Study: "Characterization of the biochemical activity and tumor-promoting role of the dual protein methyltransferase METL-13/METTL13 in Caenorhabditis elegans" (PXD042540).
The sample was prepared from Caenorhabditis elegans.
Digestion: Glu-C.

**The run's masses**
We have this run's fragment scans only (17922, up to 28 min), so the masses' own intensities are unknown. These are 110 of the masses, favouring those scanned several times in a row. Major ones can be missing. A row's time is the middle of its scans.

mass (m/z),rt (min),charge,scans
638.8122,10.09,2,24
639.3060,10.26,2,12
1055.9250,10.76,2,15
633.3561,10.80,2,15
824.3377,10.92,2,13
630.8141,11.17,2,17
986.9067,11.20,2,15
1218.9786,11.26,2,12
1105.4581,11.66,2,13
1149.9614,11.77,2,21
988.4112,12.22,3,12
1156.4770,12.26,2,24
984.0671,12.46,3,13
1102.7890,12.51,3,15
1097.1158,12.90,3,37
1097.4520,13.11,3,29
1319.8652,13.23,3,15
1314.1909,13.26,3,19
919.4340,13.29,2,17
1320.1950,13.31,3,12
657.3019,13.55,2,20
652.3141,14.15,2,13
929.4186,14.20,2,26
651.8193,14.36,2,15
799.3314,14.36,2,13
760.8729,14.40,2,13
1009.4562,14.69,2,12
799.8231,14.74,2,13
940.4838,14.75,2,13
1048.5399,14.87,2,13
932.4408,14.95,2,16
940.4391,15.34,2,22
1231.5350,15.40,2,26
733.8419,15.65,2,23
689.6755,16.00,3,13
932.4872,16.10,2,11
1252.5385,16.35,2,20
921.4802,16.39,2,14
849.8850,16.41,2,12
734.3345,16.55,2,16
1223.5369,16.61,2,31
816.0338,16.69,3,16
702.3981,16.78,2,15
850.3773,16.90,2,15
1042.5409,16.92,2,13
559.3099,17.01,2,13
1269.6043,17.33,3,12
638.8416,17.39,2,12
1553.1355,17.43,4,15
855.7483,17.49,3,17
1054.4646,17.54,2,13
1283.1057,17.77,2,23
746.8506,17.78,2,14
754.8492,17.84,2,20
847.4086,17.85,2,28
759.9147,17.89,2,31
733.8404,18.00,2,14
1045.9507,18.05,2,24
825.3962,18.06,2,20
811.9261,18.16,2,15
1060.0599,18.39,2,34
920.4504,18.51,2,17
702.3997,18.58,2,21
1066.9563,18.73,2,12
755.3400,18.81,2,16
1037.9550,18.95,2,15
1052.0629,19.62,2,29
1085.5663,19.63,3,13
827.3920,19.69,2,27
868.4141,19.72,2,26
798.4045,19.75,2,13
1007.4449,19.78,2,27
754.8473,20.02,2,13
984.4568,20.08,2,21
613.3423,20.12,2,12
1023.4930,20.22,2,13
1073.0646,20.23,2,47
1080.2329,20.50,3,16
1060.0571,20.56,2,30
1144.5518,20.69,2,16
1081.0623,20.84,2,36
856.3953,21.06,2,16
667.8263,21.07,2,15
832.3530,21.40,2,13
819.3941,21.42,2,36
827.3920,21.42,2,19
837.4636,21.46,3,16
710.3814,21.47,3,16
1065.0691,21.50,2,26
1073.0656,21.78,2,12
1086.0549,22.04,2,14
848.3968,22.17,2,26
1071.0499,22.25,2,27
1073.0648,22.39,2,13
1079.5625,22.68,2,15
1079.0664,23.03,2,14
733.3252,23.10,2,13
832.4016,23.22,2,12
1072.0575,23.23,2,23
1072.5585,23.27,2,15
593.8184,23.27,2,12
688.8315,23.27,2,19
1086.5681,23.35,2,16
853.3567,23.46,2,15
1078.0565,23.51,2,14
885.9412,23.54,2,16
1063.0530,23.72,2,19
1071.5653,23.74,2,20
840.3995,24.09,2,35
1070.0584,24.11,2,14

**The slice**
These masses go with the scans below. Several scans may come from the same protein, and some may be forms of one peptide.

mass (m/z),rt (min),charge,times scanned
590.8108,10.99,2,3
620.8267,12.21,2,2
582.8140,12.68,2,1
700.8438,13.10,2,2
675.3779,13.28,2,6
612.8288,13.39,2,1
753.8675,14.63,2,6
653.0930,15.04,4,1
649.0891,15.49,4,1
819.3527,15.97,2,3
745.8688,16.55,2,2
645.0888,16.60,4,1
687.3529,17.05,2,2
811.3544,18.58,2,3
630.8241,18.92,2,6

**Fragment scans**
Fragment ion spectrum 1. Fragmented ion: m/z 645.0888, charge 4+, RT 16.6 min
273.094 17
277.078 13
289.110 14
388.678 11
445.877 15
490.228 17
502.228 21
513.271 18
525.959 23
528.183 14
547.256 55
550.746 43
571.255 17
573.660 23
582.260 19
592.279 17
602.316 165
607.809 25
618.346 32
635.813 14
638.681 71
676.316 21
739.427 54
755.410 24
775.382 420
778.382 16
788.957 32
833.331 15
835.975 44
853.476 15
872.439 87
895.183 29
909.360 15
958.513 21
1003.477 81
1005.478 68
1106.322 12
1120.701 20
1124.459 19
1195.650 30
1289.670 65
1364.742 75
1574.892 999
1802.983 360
Labelled peaks: 547.256 [b5] | 602.316 [y5] | 635.813 [b12++] | 739.427 [y14++] | 775.382 [b7] | 853.476 [y16++] | 872.439 [b8] | 1003.477 [b9] | 1364.742 [y13] | 1574.892 [y15] | 1802.983 [y17]
Proposed peptides:
  RMTTGVEPMPLGIGLSHVVPKKDD (strong, 90%)
From: Small ribosomal subunit protein uS5m (mrps-5, Q93425)

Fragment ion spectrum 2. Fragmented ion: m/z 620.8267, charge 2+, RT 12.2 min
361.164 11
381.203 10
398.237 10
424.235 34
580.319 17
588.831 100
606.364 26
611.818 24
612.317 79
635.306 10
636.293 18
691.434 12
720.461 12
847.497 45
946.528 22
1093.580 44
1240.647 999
Labelled peaks: 588.831 [precursor-CH4SO++] | 611.818 [precursor-H2O++] | 612.317 [precursor-NH3++] | 635.306 [y5] | 847.497 [b7] | 1093.580 [b9] | 1240.647 [precursor]
Proposed peptides:
  RQLAHLQVM[Oxidation]E (moderate, 70%)
From: Probable 26S proteasome regulatory subunit 6B (rpt-3, P46502), if the peptide is right

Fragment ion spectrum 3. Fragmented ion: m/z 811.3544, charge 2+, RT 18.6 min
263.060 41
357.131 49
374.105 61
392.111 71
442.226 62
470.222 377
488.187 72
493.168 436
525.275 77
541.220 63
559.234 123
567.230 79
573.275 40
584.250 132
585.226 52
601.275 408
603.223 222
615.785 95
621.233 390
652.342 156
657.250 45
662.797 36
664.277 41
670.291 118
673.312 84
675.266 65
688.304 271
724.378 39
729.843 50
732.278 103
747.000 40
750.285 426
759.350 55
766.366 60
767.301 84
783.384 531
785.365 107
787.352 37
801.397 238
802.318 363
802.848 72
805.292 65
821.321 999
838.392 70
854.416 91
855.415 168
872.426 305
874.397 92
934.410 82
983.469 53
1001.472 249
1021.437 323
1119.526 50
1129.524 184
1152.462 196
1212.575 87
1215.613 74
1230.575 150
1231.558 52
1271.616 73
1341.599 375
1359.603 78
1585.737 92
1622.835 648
Labelled peaks: 442.226 [int. IAEQ] | 493.168 [y4] | 584.250 [b5-NH3] | 601.275 [b5] | 603.223 [y5-H2O] | 621.233 [y5] | 670.291 [b6-H2O] | 688.304 [b6] | 732.278 [y6-H2O] | 750.285 [y6] | 783.384 [b7-H2O] | 801.397 [b7] | 802.848 [precursor-NH3++] | 821.321 [y7] | 854.416 [b8-H2O] | 855.415 [b8-NH3] | 872.426 [b8] | 934.410 [y8] | 983.469 [b9-H2O] | 1001.472 [b9] | 1021.437 [y9] | 1129.524 [b10] | 1152.462 [y10] | 1212.575 [b11-H2O] | 1230.575 [b11] | 1341.599 [b12-H2O] | 1359.603 [b12]
Proposed peptides:
  NQNLMSIAEQTEDE (very strong, 99%)
From: Small ribosomal subunit protein uS5m (mrps-5, Q93425)

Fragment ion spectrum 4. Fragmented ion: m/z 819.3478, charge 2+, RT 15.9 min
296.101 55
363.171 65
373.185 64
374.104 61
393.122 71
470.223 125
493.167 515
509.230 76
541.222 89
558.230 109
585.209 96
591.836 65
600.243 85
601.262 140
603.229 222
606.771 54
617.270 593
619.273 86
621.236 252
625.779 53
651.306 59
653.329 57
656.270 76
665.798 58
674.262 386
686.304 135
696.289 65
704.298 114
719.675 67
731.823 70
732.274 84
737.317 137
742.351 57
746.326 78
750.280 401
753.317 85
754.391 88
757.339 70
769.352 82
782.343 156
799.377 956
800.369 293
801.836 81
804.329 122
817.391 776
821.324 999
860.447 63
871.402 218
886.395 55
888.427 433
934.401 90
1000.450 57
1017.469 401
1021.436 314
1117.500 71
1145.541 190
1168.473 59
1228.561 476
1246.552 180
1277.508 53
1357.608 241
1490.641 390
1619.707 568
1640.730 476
Compared with scan 3, the neutral mass is about 15.99 Da heavier. Shared peaks include scan 3's y5, y6, y7, y8 and y9. Moved by the same mass: that scan's b5 to 617.270, b6 to 704.298, b7 to 817.391, b8 to 888.427, b9 to 1017.469.
Labelled peaks: 600.243 [b5-NH3] | 603.229 [y5-H2O] | 617.270 [b5] | 621.236 [y5] | 686.304 [b6-H2O] | 704.298 [b6] | 732.274 [y6-H2O] | 750.280 [y6] | 799.377 [b7-H2O] | 800.369 [b7-NH3] | 817.391 [b7] | 821.324 [y7] | 871.402 [b8-NH3] | 888.427 [b8] | 934.401 [y8] | 1000.450 [b9-NH3] | 1017.469 [b9] | 1021.436 [y9] | 1145.541 [b10] | 1168.473 [y10] | 1228.561 [b11-H2O] | 1357.608 [b12-H2O] | 1490.641 [b13]
Proposed peptides:
  NQNLM[Oxidation]SIAEQTEDE (very strong, 99%)
From: Small ribosomal subunit protein uS5m (mrps-5, Q93425)

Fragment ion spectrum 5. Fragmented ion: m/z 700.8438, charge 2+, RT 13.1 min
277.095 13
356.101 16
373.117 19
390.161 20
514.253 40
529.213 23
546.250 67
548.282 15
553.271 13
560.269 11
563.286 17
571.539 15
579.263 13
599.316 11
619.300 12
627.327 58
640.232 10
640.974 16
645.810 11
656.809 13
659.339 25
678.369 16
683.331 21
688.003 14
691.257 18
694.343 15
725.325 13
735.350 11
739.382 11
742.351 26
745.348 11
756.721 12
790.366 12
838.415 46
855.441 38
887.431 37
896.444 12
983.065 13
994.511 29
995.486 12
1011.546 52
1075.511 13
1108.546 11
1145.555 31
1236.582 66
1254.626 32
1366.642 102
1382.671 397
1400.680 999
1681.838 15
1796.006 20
Labelled peaks: 390.161 [y3] | 514.253 [b4] | 546.250 [y5] | 563.286 [b10++] | 627.327 [b11++] | 659.339 [y6] | 725.325 [b6-NH3] | 742.351 [b6] | 790.366 [y7] | 838.415 [b7-NH3] | 855.441 [b7] | 887.431 [y8] | 994.511 [b9-NH3] | 1011.546 [b9] | 1108.546 [b10-NH3] | 1236.582 [b11-NH3] | 1254.626 [y11-H2O] | 1400.680 [precursor]
Proposed peptides:
  QQKEPMIGVNQE (very strong, 99%)
From: Alpha-S1-casein (CSN1S1, P02662, Bos taurus), a common contaminant

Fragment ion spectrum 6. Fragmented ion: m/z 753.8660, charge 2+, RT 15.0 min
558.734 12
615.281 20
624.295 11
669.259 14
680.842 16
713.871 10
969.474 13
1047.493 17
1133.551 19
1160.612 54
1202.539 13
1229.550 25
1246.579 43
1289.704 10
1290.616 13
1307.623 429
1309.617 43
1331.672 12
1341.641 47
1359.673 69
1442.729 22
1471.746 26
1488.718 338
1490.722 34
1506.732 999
Labelled peaks: 558.734 [b11-NH3++] | 615.281 [b12-NH3++] | 669.259 [b7-NH3] | 680.842 [y13-H2O++] | 1229.550 [b12-NH3] | 1246.579 [b12] | 1290.616 [y12-NH3] | 1307.623 [y12] | 1341.641 [b13-H2O] | 1359.673 [b13] | 1506.732 [precursor]
Proposed peptides:
  QAPGNAM[Oxidation]MTSKLLE (weak, 50%)
  QAPGNAMM[Oxidation]TSKLLE (very weak, 5%)
The doubt is over which residue is modified.
From: PNPLA domain-containing protein (ipla-7, G5EF58), if the peptide is right

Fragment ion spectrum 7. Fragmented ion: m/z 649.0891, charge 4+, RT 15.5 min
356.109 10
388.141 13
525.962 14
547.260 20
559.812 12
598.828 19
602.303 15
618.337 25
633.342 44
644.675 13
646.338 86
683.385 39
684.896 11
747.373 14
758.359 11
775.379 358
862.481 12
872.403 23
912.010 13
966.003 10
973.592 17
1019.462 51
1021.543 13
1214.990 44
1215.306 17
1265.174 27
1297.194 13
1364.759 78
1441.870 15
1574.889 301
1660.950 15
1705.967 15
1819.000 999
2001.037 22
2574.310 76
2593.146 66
Relative to scan 1, the neutral mass is about 16.00 Da heavier. Recurring here: that scan's b5, b7, y5, y13 and y15. Shifted by that mass: that scan's b9 to 1019.462, y17 to 1819.000.
Labelled peaks: 547.260 [b5] | 602.303 [y5] | 618.337 [a6] | 646.338 [b6] | 683.385 [y6-H2O] | 758.359 [b7-NH3] | 775.379 [b7] | 966.003 [y18-NH3++] | 1019.462 [b9] | 1364.759 [y13] | 1574.889 [y15] | 1819.000 [y17]
Proposed peptides:
  RMTTGVEPM[Oxidation]PLGIGLSHVVPKKDD (strong, 90%)
From: Small ribosomal subunit protein uS5m (mrps-5, Q93425)

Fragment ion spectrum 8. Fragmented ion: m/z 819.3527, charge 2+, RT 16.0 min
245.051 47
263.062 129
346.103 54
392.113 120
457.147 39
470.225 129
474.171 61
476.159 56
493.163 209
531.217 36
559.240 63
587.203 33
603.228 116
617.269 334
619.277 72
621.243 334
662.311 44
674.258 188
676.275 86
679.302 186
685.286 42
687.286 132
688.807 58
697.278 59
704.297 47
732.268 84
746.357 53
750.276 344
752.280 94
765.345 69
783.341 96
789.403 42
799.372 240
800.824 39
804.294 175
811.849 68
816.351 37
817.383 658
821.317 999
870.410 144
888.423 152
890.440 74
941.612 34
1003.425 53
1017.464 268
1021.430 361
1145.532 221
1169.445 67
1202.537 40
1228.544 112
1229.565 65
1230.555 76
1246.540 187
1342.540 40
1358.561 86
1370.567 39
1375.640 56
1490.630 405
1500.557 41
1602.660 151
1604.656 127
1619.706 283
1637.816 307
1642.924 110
Same precursor as scan 4 and at about the same time. Recurring here: scan 4's b8, b9, b10, b13, y5, y6, y7 and y9.
Labelled peaks: 603.228 [y5-H2O] | 617.269 [b5] | 621.243 [y5] | 687.286 [b6-NH3] | 704.297 [b6] | 732.268 [y6-H2O] | 750.276 [y6] | 799.372 [b7-H2O] | 804.294 [y7-NH3] | 817.383 [b7] | 821.317 [y7] | 870.410 [b8-H2O] | 888.423 [b8] | 1003.425 [y9-H2O] | 1017.464 [b9] | 1021.430 [y9] | 1145.532 [b10] | 1228.544 [b11-H2O] | 1229.565 [b11-NH3] | 1375.640 [b12] | 1490.630 [b13]
Proposed peptides:
  NQNLM[Oxidation]SIAEQTEDE (very strong, 99%)
From: Small ribosomal subunit protein uS5m (mrps-5, Q93425)

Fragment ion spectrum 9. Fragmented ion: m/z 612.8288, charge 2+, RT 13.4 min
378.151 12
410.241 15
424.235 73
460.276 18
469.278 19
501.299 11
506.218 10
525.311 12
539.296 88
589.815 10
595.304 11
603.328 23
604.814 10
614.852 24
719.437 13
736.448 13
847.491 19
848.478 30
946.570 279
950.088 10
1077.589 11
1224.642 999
Labelled peaks: 506.218 [y4] | 539.296 [b9++] | 719.437 [b6] | 847.491 [b7] | 946.570 [b8] | 1077.589 [b9] | 1224.642 [precursor]
Proposed peptides:
  RQLAHLQVME (strong, 90%)
From: Probable 26S proteasome regulatory subunit 6B (rpt-3, P46502)

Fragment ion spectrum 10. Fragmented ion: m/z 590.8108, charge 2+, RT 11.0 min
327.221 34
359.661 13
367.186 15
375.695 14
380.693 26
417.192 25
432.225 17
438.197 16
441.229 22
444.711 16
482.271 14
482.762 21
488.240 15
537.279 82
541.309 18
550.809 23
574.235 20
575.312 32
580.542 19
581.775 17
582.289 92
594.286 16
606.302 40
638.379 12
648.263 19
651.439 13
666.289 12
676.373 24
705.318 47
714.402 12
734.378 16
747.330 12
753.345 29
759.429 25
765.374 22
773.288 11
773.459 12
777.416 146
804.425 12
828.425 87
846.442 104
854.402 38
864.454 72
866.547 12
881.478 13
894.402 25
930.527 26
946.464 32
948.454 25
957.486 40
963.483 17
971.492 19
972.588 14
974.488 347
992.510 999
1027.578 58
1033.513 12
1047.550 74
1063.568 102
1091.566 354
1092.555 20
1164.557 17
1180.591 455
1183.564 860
Labelled peaks: 380.693 [b7-NH3++] | 488.240 [y5-NH3] | 537.279 [b10-H2O++] | 575.312 [b5] | 606.302 [y6] | 676.373 [b6] | 753.345 [y7] | 777.416 [b7] | 846.442 [b8-H2O] | 854.402 [y8] | 864.454 [b8] | 974.488 [b9-H2O] | 992.510 [b9] | 1027.578 [b10-CH4SO] | 1091.566 [b10]
Proposed peptides:
  KVVTM[Oxidation]TTSQVA (very strong, 99%)
From: HABP4_PAI-RBP1 domain-containing protein (C10G8.8, H2KYP5)

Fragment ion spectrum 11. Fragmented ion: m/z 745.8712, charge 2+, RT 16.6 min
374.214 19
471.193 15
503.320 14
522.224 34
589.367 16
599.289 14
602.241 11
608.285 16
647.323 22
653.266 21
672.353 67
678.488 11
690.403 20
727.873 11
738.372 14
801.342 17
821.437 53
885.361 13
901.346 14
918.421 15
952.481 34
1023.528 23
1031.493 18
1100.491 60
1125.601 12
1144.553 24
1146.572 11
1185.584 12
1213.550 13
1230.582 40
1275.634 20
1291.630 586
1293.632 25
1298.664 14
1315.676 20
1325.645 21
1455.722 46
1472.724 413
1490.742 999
Labelled peaks: 522.224 [b6-NH3] | 589.367 [y5] | 602.241 [int. PGNAMM] | 653.266 [b7-NH3] | 672.353 [b13++] | 690.403 [y6] | 801.342 [b8] | 821.437 [y7] | 885.361 [b9-NH3] | 952.481 [y8] | 1023.528 [y9] | 1100.491 [b11-NH3] | 1213.550 [b12-NH3] | 1230.582 [b12] | 1291.630 [y12] | 1325.645 [b13-H2O] | 1490.742 [precursor]
Proposed peptides:
  QAPGNAMMTSKLLE (very strong, 99%)
From: PNPLA domain-containing protein (ipla-7, G5EF58)

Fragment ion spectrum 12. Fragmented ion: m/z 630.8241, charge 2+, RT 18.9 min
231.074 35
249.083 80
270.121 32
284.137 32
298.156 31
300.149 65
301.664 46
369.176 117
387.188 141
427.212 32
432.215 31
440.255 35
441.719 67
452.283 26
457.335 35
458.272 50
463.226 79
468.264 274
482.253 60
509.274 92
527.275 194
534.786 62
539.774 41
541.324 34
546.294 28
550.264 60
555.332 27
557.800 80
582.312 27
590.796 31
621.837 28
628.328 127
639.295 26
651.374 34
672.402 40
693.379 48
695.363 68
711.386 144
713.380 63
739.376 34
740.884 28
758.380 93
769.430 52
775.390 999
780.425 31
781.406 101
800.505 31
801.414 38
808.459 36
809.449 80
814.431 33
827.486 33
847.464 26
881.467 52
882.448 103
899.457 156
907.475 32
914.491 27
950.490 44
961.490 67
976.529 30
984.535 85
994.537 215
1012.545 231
Labelled peaks: 468.264 [b4-H2O] | 550.264 [y5] | 628.328 [int. PQSTIT] | 693.379 [b6-H2O] | 711.386 [b6] | 775.390 [y7] | 881.467 [b8-H2O] | 882.448 [b8-NH3] | 899.457 [b8] | 961.490 [y9] | 994.537 [b9-H2O] | 1012.545 [b9]
Proposed peptides:
  IWSVPQSTITE (very strong, 99%)
From: PNPLA domain-containing protein (ipla-7, G5EF58)

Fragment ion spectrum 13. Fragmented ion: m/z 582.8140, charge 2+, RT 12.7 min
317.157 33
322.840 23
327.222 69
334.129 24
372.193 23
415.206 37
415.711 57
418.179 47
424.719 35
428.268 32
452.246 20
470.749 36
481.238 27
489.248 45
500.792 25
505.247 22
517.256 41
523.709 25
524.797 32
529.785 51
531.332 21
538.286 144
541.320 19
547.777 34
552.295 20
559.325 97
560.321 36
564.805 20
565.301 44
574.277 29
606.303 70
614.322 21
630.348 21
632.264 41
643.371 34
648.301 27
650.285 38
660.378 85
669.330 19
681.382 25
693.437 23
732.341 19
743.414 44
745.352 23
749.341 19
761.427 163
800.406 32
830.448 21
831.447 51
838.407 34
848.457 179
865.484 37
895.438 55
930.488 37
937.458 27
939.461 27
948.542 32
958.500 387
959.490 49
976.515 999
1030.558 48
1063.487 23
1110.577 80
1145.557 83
Relative to scan 10, the neutral mass is about 15.99 Da lighter. The peaks in common include scan 10's y6. Moved by the same mass: scan 10's b5 to 559.325, b6 to 660.378, b7 to 761.427, b8 to 848.457, b9 to 976.515.
Labelled peaks: 529.785 [b10-NH3++] | 531.332 [a5] | 538.286 [b10++] | 541.320 [b5-H2O] | 559.325 [b5] | 606.303 [y6] | 660.378 [b6] | 743.414 [b7-H2O] | 761.427 [b7] | 830.448 [b8-H2O] | 838.407 [y8] | 848.457 [b8] | 937.458 [y9] | 958.500 [b9-H2O] | 959.490 [b9-NH3] | 976.515 [b9]
Proposed peptides:
  KVVTMTTSQVA (very strong, 99%)
From: HABP4_PAI-RBP1 domain-containing protein (C10G8.8, H2KYP5)

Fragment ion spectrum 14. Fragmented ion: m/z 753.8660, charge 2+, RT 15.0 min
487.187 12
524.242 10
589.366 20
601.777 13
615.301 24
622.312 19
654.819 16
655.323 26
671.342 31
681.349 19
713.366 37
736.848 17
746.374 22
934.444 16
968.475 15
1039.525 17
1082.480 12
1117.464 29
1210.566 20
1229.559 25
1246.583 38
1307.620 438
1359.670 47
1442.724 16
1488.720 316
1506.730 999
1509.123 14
Against scan 11, the neutral mass is about 15.99 Da heavier. The peaks in common include that scan's y5. Shifted by that mass: that scan's b12 to 1246.583, y8 to 968.475, y9 to 1039.525, y12 to 1307.620.
Labelled peaks: 589.366 [y5] | 671.342 [b13-H2O++] | 968.475 [y8] | 1039.525 [y9] | 1210.566 [y11] | 1229.559 [b12-NH3] | 1246.583 [b12] | 1307.620 [y12] | 1359.670 [b13] | 1506.730 [precursor]
Proposed peptides:
  QAPGNAM[Oxidation]MTSKLLE (weak, 60%)
  QAPGNAMM[Oxidation]TSKLLE (weak, 40%)
The doubt is over which residue is modified.
From: PNPLA domain-containing protein (ipla-7, G5EF58)

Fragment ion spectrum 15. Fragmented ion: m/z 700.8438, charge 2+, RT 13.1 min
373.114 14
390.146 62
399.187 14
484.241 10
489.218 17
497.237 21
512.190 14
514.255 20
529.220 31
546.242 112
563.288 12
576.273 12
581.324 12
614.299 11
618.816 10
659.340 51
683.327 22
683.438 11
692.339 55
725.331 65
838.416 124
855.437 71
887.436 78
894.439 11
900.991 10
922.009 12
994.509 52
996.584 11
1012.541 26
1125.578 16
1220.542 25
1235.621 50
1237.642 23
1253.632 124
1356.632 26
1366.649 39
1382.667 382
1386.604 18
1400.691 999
The same precursor as scan 5 and at about the same time. Recurring here: that scan's b4, b7, b10++, y5, y6 and y8.
Labelled peaks: 497.237 [b4-NH3] | 514.255 [b4] | 529.220 [y5-NH3] | 546.242 [y5] | 563.288 [b10++] | 618.816 [b11-NH3++] | 659.340 [y6] | 692.339 [precursor-NH3++] | 725.331 [b6-NH3] | 838.416 [b7-NH3] | 855.437 [b7] | 887.436 [y8] | 894.439 [b8-H2O] | 994.509 [b9-NH3] | 1125.578 [b10] | 1235.621 [b11-H2O] | 1253.632 [b11] | 1400.691 [precursor]
Proposed peptides:
  QQKEPMIGVNQE (strong, 90%)
From: Alpha-S1-casein (CSN1S1, P02662, Bos taurus), a common contaminant

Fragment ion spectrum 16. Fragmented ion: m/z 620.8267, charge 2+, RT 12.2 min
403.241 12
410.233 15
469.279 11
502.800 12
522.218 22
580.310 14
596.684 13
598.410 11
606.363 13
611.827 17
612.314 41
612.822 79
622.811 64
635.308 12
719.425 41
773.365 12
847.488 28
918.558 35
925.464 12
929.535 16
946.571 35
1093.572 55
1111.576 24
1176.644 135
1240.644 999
Against scan 9, this peptide measures about 16.00 Da heavier. Recurring here: that scan's b6, b7 and b8. Moved by the same mass: that scan's b9 to 1093.572, y4 to 522.218.
Labelled peaks: 469.279 [b4] | 522.218 [y4] | 611.827 [precursor-H2O++] | 612.314 [precursor-NH3++] | 635.308 [y5] | 719.425 [b6] | 847.488 [b7] | 918.558 [a8] | 929.535 [b8-NH3] | 946.571 [b8] | 1093.572 [b9] | 1240.644 [precursor]
Proposed peptides:
  RQLAHLQVM[Oxidation]E (very strong, 99%)
From: Probable 26S proteasome regulatory subunit 6B (rpt-3, P46502)

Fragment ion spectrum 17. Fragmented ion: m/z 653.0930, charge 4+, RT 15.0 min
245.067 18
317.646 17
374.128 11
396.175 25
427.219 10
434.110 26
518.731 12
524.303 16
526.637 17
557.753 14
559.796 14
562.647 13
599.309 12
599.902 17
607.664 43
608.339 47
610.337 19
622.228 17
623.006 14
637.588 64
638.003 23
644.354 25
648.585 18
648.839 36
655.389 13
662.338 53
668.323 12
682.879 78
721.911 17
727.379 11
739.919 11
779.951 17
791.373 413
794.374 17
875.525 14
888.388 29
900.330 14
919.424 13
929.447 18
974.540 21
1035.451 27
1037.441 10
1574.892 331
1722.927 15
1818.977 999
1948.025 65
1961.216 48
Compared with scan 7, the neutral mass is about 16.02 Da heavier. The peaks in common include that scan's y15 and y17. Moved by the same mass: that scan's b6 to 662.338.
Labelled peaks: 557.753 [b10-H2O++] | 648.585 [precursor-H2O++++] | 648.839 [precursor-NH3++++] | 662.338 [b6] | 682.879 [y13++] | 727.379 [b7-CH4SO] | 791.373 [b7] | 1035.451 [b9] | 1574.892 [y15] | 1818.977 [y17] | 1948.025 [y18]
Proposed peptides:
  RM[Oxidation]TTGVEPM[Oxidation]PLGIGLSHVVPKKDD (weak, 60%)
From: Small ribosomal subunit protein uS5m (mrps-5, Q93425), if the peptide is right

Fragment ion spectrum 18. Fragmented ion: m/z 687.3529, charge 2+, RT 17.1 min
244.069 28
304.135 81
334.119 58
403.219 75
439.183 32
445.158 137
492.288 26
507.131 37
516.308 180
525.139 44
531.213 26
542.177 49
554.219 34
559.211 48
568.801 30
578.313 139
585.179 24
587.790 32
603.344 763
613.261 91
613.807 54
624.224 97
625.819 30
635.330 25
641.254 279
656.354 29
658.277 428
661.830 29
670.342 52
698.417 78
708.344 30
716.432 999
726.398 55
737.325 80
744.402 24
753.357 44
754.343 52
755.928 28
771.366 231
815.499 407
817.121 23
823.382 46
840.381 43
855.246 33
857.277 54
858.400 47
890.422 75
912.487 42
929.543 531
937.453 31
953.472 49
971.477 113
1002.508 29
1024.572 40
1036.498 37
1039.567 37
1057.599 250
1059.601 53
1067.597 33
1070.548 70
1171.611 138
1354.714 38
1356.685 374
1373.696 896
Labelled peaks: 516.308 [y4] | 531.213 [a5] | 542.177 [b5-NH3] | 559.211 [b5] | 603.344 [y5] | 641.254 [b6-NH3] | 658.277 [b6] | 698.417 [y6-H2O] | 716.432 [y6] | 753.357 [b7-H2O] | 754.343 [b7-NH3] | 771.366 [b7] | 815.499 [y7] | 840.381 [b8-H2O] | 858.400 [b8] | 929.543 [y8] | 953.472 [b9-H2O] | 971.477 [b9] | 1057.599 [y9] | 1070.548 [b10] | 1373.696 [precursor]
Proposed peptides:
  DSNQNVISLVRE (very strong, 99%)
From: HABP4_PAI-RBP1 domain-containing protein (C10G8.8, H2KYP5)

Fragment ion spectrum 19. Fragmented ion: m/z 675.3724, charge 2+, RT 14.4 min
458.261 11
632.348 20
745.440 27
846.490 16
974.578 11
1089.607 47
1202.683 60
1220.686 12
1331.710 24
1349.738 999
Labelled peaks: 632.348 [b5] | 745.440 [b6] | 846.490 [b7] | 974.578 [b8] | 1089.607 [b9] | 1202.683 [b10] | 1349.738 [precursor]
Proposed peptides:
  NRYVVLTKDLE (strong, 90%)
From: Probable 26S proteasome regulatory subunit 6B (rpt-3, P46502)

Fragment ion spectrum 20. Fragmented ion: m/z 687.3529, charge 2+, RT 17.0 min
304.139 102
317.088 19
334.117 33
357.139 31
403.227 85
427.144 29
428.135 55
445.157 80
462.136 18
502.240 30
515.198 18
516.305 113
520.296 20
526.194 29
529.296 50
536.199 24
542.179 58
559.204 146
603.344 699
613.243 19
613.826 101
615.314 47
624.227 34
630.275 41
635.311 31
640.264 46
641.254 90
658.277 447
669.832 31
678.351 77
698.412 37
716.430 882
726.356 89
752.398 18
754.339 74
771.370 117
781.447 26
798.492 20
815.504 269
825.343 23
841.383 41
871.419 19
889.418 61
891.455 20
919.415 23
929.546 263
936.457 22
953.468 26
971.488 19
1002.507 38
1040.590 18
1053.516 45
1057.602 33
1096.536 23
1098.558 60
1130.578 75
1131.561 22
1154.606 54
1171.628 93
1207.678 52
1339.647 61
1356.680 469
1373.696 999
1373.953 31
Same precursor as scan 18 and at about the same time. Shared peaks include that scan's b7, b9, y4, y5, y6, y7, y8 and y9.
Labelled peaks: 403.227 [y3] | 428.135 [b4-NH3] | 516.305 [y4] | 520.296 [y9-H2O++] | 529.296 [y9++] | 542.179 [b5-NH3] | 559.204 [b5] | 603.344 [y5] | 613.826 [b11++] | 640.264 [b6-H2O] | 641.254 [b6-NH3] | 658.277 [b6] | 678.351 [precursor-H2O++] | 698.412 [y6-H2O] | 716.430 [y6] | 754.339 [b7-NH3] | 771.370 [b7] | 815.504 [y7] | 841.383 [b8-NH3] | 929.546 [y8] | 953.468 [b9-H2O] | 971.488 [b9] | 1040.590 [y9-NH3] | 1053.516 [b10-NH3] | 1057.602 [y9] | 1154.606 [y10-NH3] | 1171.628 [y10] | 1373.696 [precursor]
Proposed peptides:
  DSNQNVISLVRE (very strong, 99%)
From: HABP4_PAI-RBP1 domain-containing protein (C10G8.8, H2KYP5)

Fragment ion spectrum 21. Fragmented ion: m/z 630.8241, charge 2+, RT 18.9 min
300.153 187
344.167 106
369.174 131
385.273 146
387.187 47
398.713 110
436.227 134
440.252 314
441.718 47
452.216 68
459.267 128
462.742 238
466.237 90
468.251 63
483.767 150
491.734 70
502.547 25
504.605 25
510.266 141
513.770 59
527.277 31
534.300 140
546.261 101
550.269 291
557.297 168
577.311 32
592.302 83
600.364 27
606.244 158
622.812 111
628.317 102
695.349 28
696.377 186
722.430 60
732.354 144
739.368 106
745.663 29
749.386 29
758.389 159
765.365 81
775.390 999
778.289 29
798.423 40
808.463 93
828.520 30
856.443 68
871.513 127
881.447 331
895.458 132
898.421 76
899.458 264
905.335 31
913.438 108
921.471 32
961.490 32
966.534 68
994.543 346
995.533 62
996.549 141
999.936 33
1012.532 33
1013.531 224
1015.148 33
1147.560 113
The same precursor as scan 12 and at about the same time. Shared peaks include that scan's b8, b9, y5, y7 and y9.
Labelled peaks: 527.277 [int. PQSTI] | 550.269 [y5] | 775.390 [y7] | 798.423 [b7] | 856.443 [y8-H2O] | 881.447 [b8-H2O] | 899.458 [b8] | 961.490 [y9] | 994.543 [b9-H2O] | 995.533 [b9-NH3] | 1012.532 [b9] | 1147.560 [y10]
Proposed peptides:
  IWSVPQSTITE (very strong, 99%)
From: PNPLA domain-containing protein (ipla-7, G5EF58)

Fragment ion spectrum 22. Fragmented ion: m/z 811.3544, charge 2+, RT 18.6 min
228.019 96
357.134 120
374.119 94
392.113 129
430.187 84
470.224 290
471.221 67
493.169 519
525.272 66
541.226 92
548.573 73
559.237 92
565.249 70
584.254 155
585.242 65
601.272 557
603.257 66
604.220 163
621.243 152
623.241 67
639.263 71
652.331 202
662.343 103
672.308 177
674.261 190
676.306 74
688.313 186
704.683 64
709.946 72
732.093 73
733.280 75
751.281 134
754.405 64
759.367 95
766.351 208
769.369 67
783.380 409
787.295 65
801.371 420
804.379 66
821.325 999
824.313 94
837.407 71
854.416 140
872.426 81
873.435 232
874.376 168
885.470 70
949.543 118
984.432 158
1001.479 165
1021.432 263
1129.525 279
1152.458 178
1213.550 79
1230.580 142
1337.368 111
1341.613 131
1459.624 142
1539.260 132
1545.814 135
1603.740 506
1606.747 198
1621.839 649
Same precursor as scan 3 and at about the same time. Recurring here: scan 3's b9, b10, b11, y4, y5, y7, y9 and y10.
Labelled peaks: 374.119 [y3-H2O] | 493.169 [y4] | 584.254 [b5-NH3] | 601.272 [b5] | 604.220 [y5-NH3] | 621.243 [y5] | 688.313 [b6] | 783.380 [b7-H2O] | 821.325 [y7] | 854.416 [b8-H2O] | 872.426 [b8] | 984.432 [b9-NH3] | 1001.479 [b9] | 1021.432 [y9] | 1129.525 [b10] | 1152.458 [y10] | 1213.550 [b11-NH3] | 1230.580 [b11] | 1341.613 [b12-H2O]
Proposed peptides:
  NQNLMSIAEQTEDE (very strong, 99%)
From: Small ribosomal subunit protein uS5m (mrps-5, Q93425)

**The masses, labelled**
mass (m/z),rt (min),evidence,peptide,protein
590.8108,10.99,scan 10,KVVTM[Oxidation]TTSQVA,C10G8.8
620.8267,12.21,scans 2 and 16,RQLAHLQVM[Oxidation]E,rpt-3
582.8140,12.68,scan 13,KVVTMTTSQVA,C10G8.8
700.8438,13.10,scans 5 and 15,QQKEPMIGVNQE,"CSN1S1 of Bos taurus, a contaminant"
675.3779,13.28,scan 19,NRYVVLTKDLE,rpt-3
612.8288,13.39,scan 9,RQLAHLQVME,rpt-3
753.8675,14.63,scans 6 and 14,QAPGNAM[Oxidation]MTSKLLE (site uncertain),ipla-7
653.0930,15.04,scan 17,RM[Oxidation]TTGVEPM[Oxidation]PLGIGLSHVVPKKDD (uncertain),"mrps-5, if the peptide is right"
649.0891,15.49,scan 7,RMTTGVEPM[Oxidation]PLGIGLSHVVPKKDD,mrps-5
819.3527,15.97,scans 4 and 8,NQNLM[Oxidation]SIAEQTEDE,mrps-5
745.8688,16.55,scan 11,QAPGNAMMTSKLLE,ipla-7
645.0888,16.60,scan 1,RMTTGVEPMPLGIGLSHVVPKKDD,mrps-5
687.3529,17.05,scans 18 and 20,DSNQNVISLVRE,C10G8.8
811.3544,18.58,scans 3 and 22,NQNLMSIAEQTEDE,mrps-5
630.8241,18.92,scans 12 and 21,IWSVPQSTITE,ipla-7

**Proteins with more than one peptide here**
- Scans 1, 3, 4, 7, 8 and 22: 2 peptides of Small ribosomal subunit protein uS5m (mrps-5, Q93425). These scans cover residues 81-94 and 413-436 of its 436 residues. Scan 17 may belong here too.
- Scans 9, 16 and 19: 2 peptides of Probable 26S proteasome regulatory subunit 6B (rpt-3, P46502). These scans cover residues 45-54 and 386-396 of its 414 residues. Scan 2 may belong here too.
- Scans 10, 13, 18 and 20: 2 peptides of HABP4_PAI-RBP1 domain-containing protein (C10G8.8, H2KYP5). These scans cover residues 363-385 of its 385 residues.
- Scans 11, 12, 14 and 21: 2 peptides of PNPLA domain-containing protein (ipla-7, G5EF58). These scans cover residues 42-66 of its 471 residues. Scan 6 may belong here too.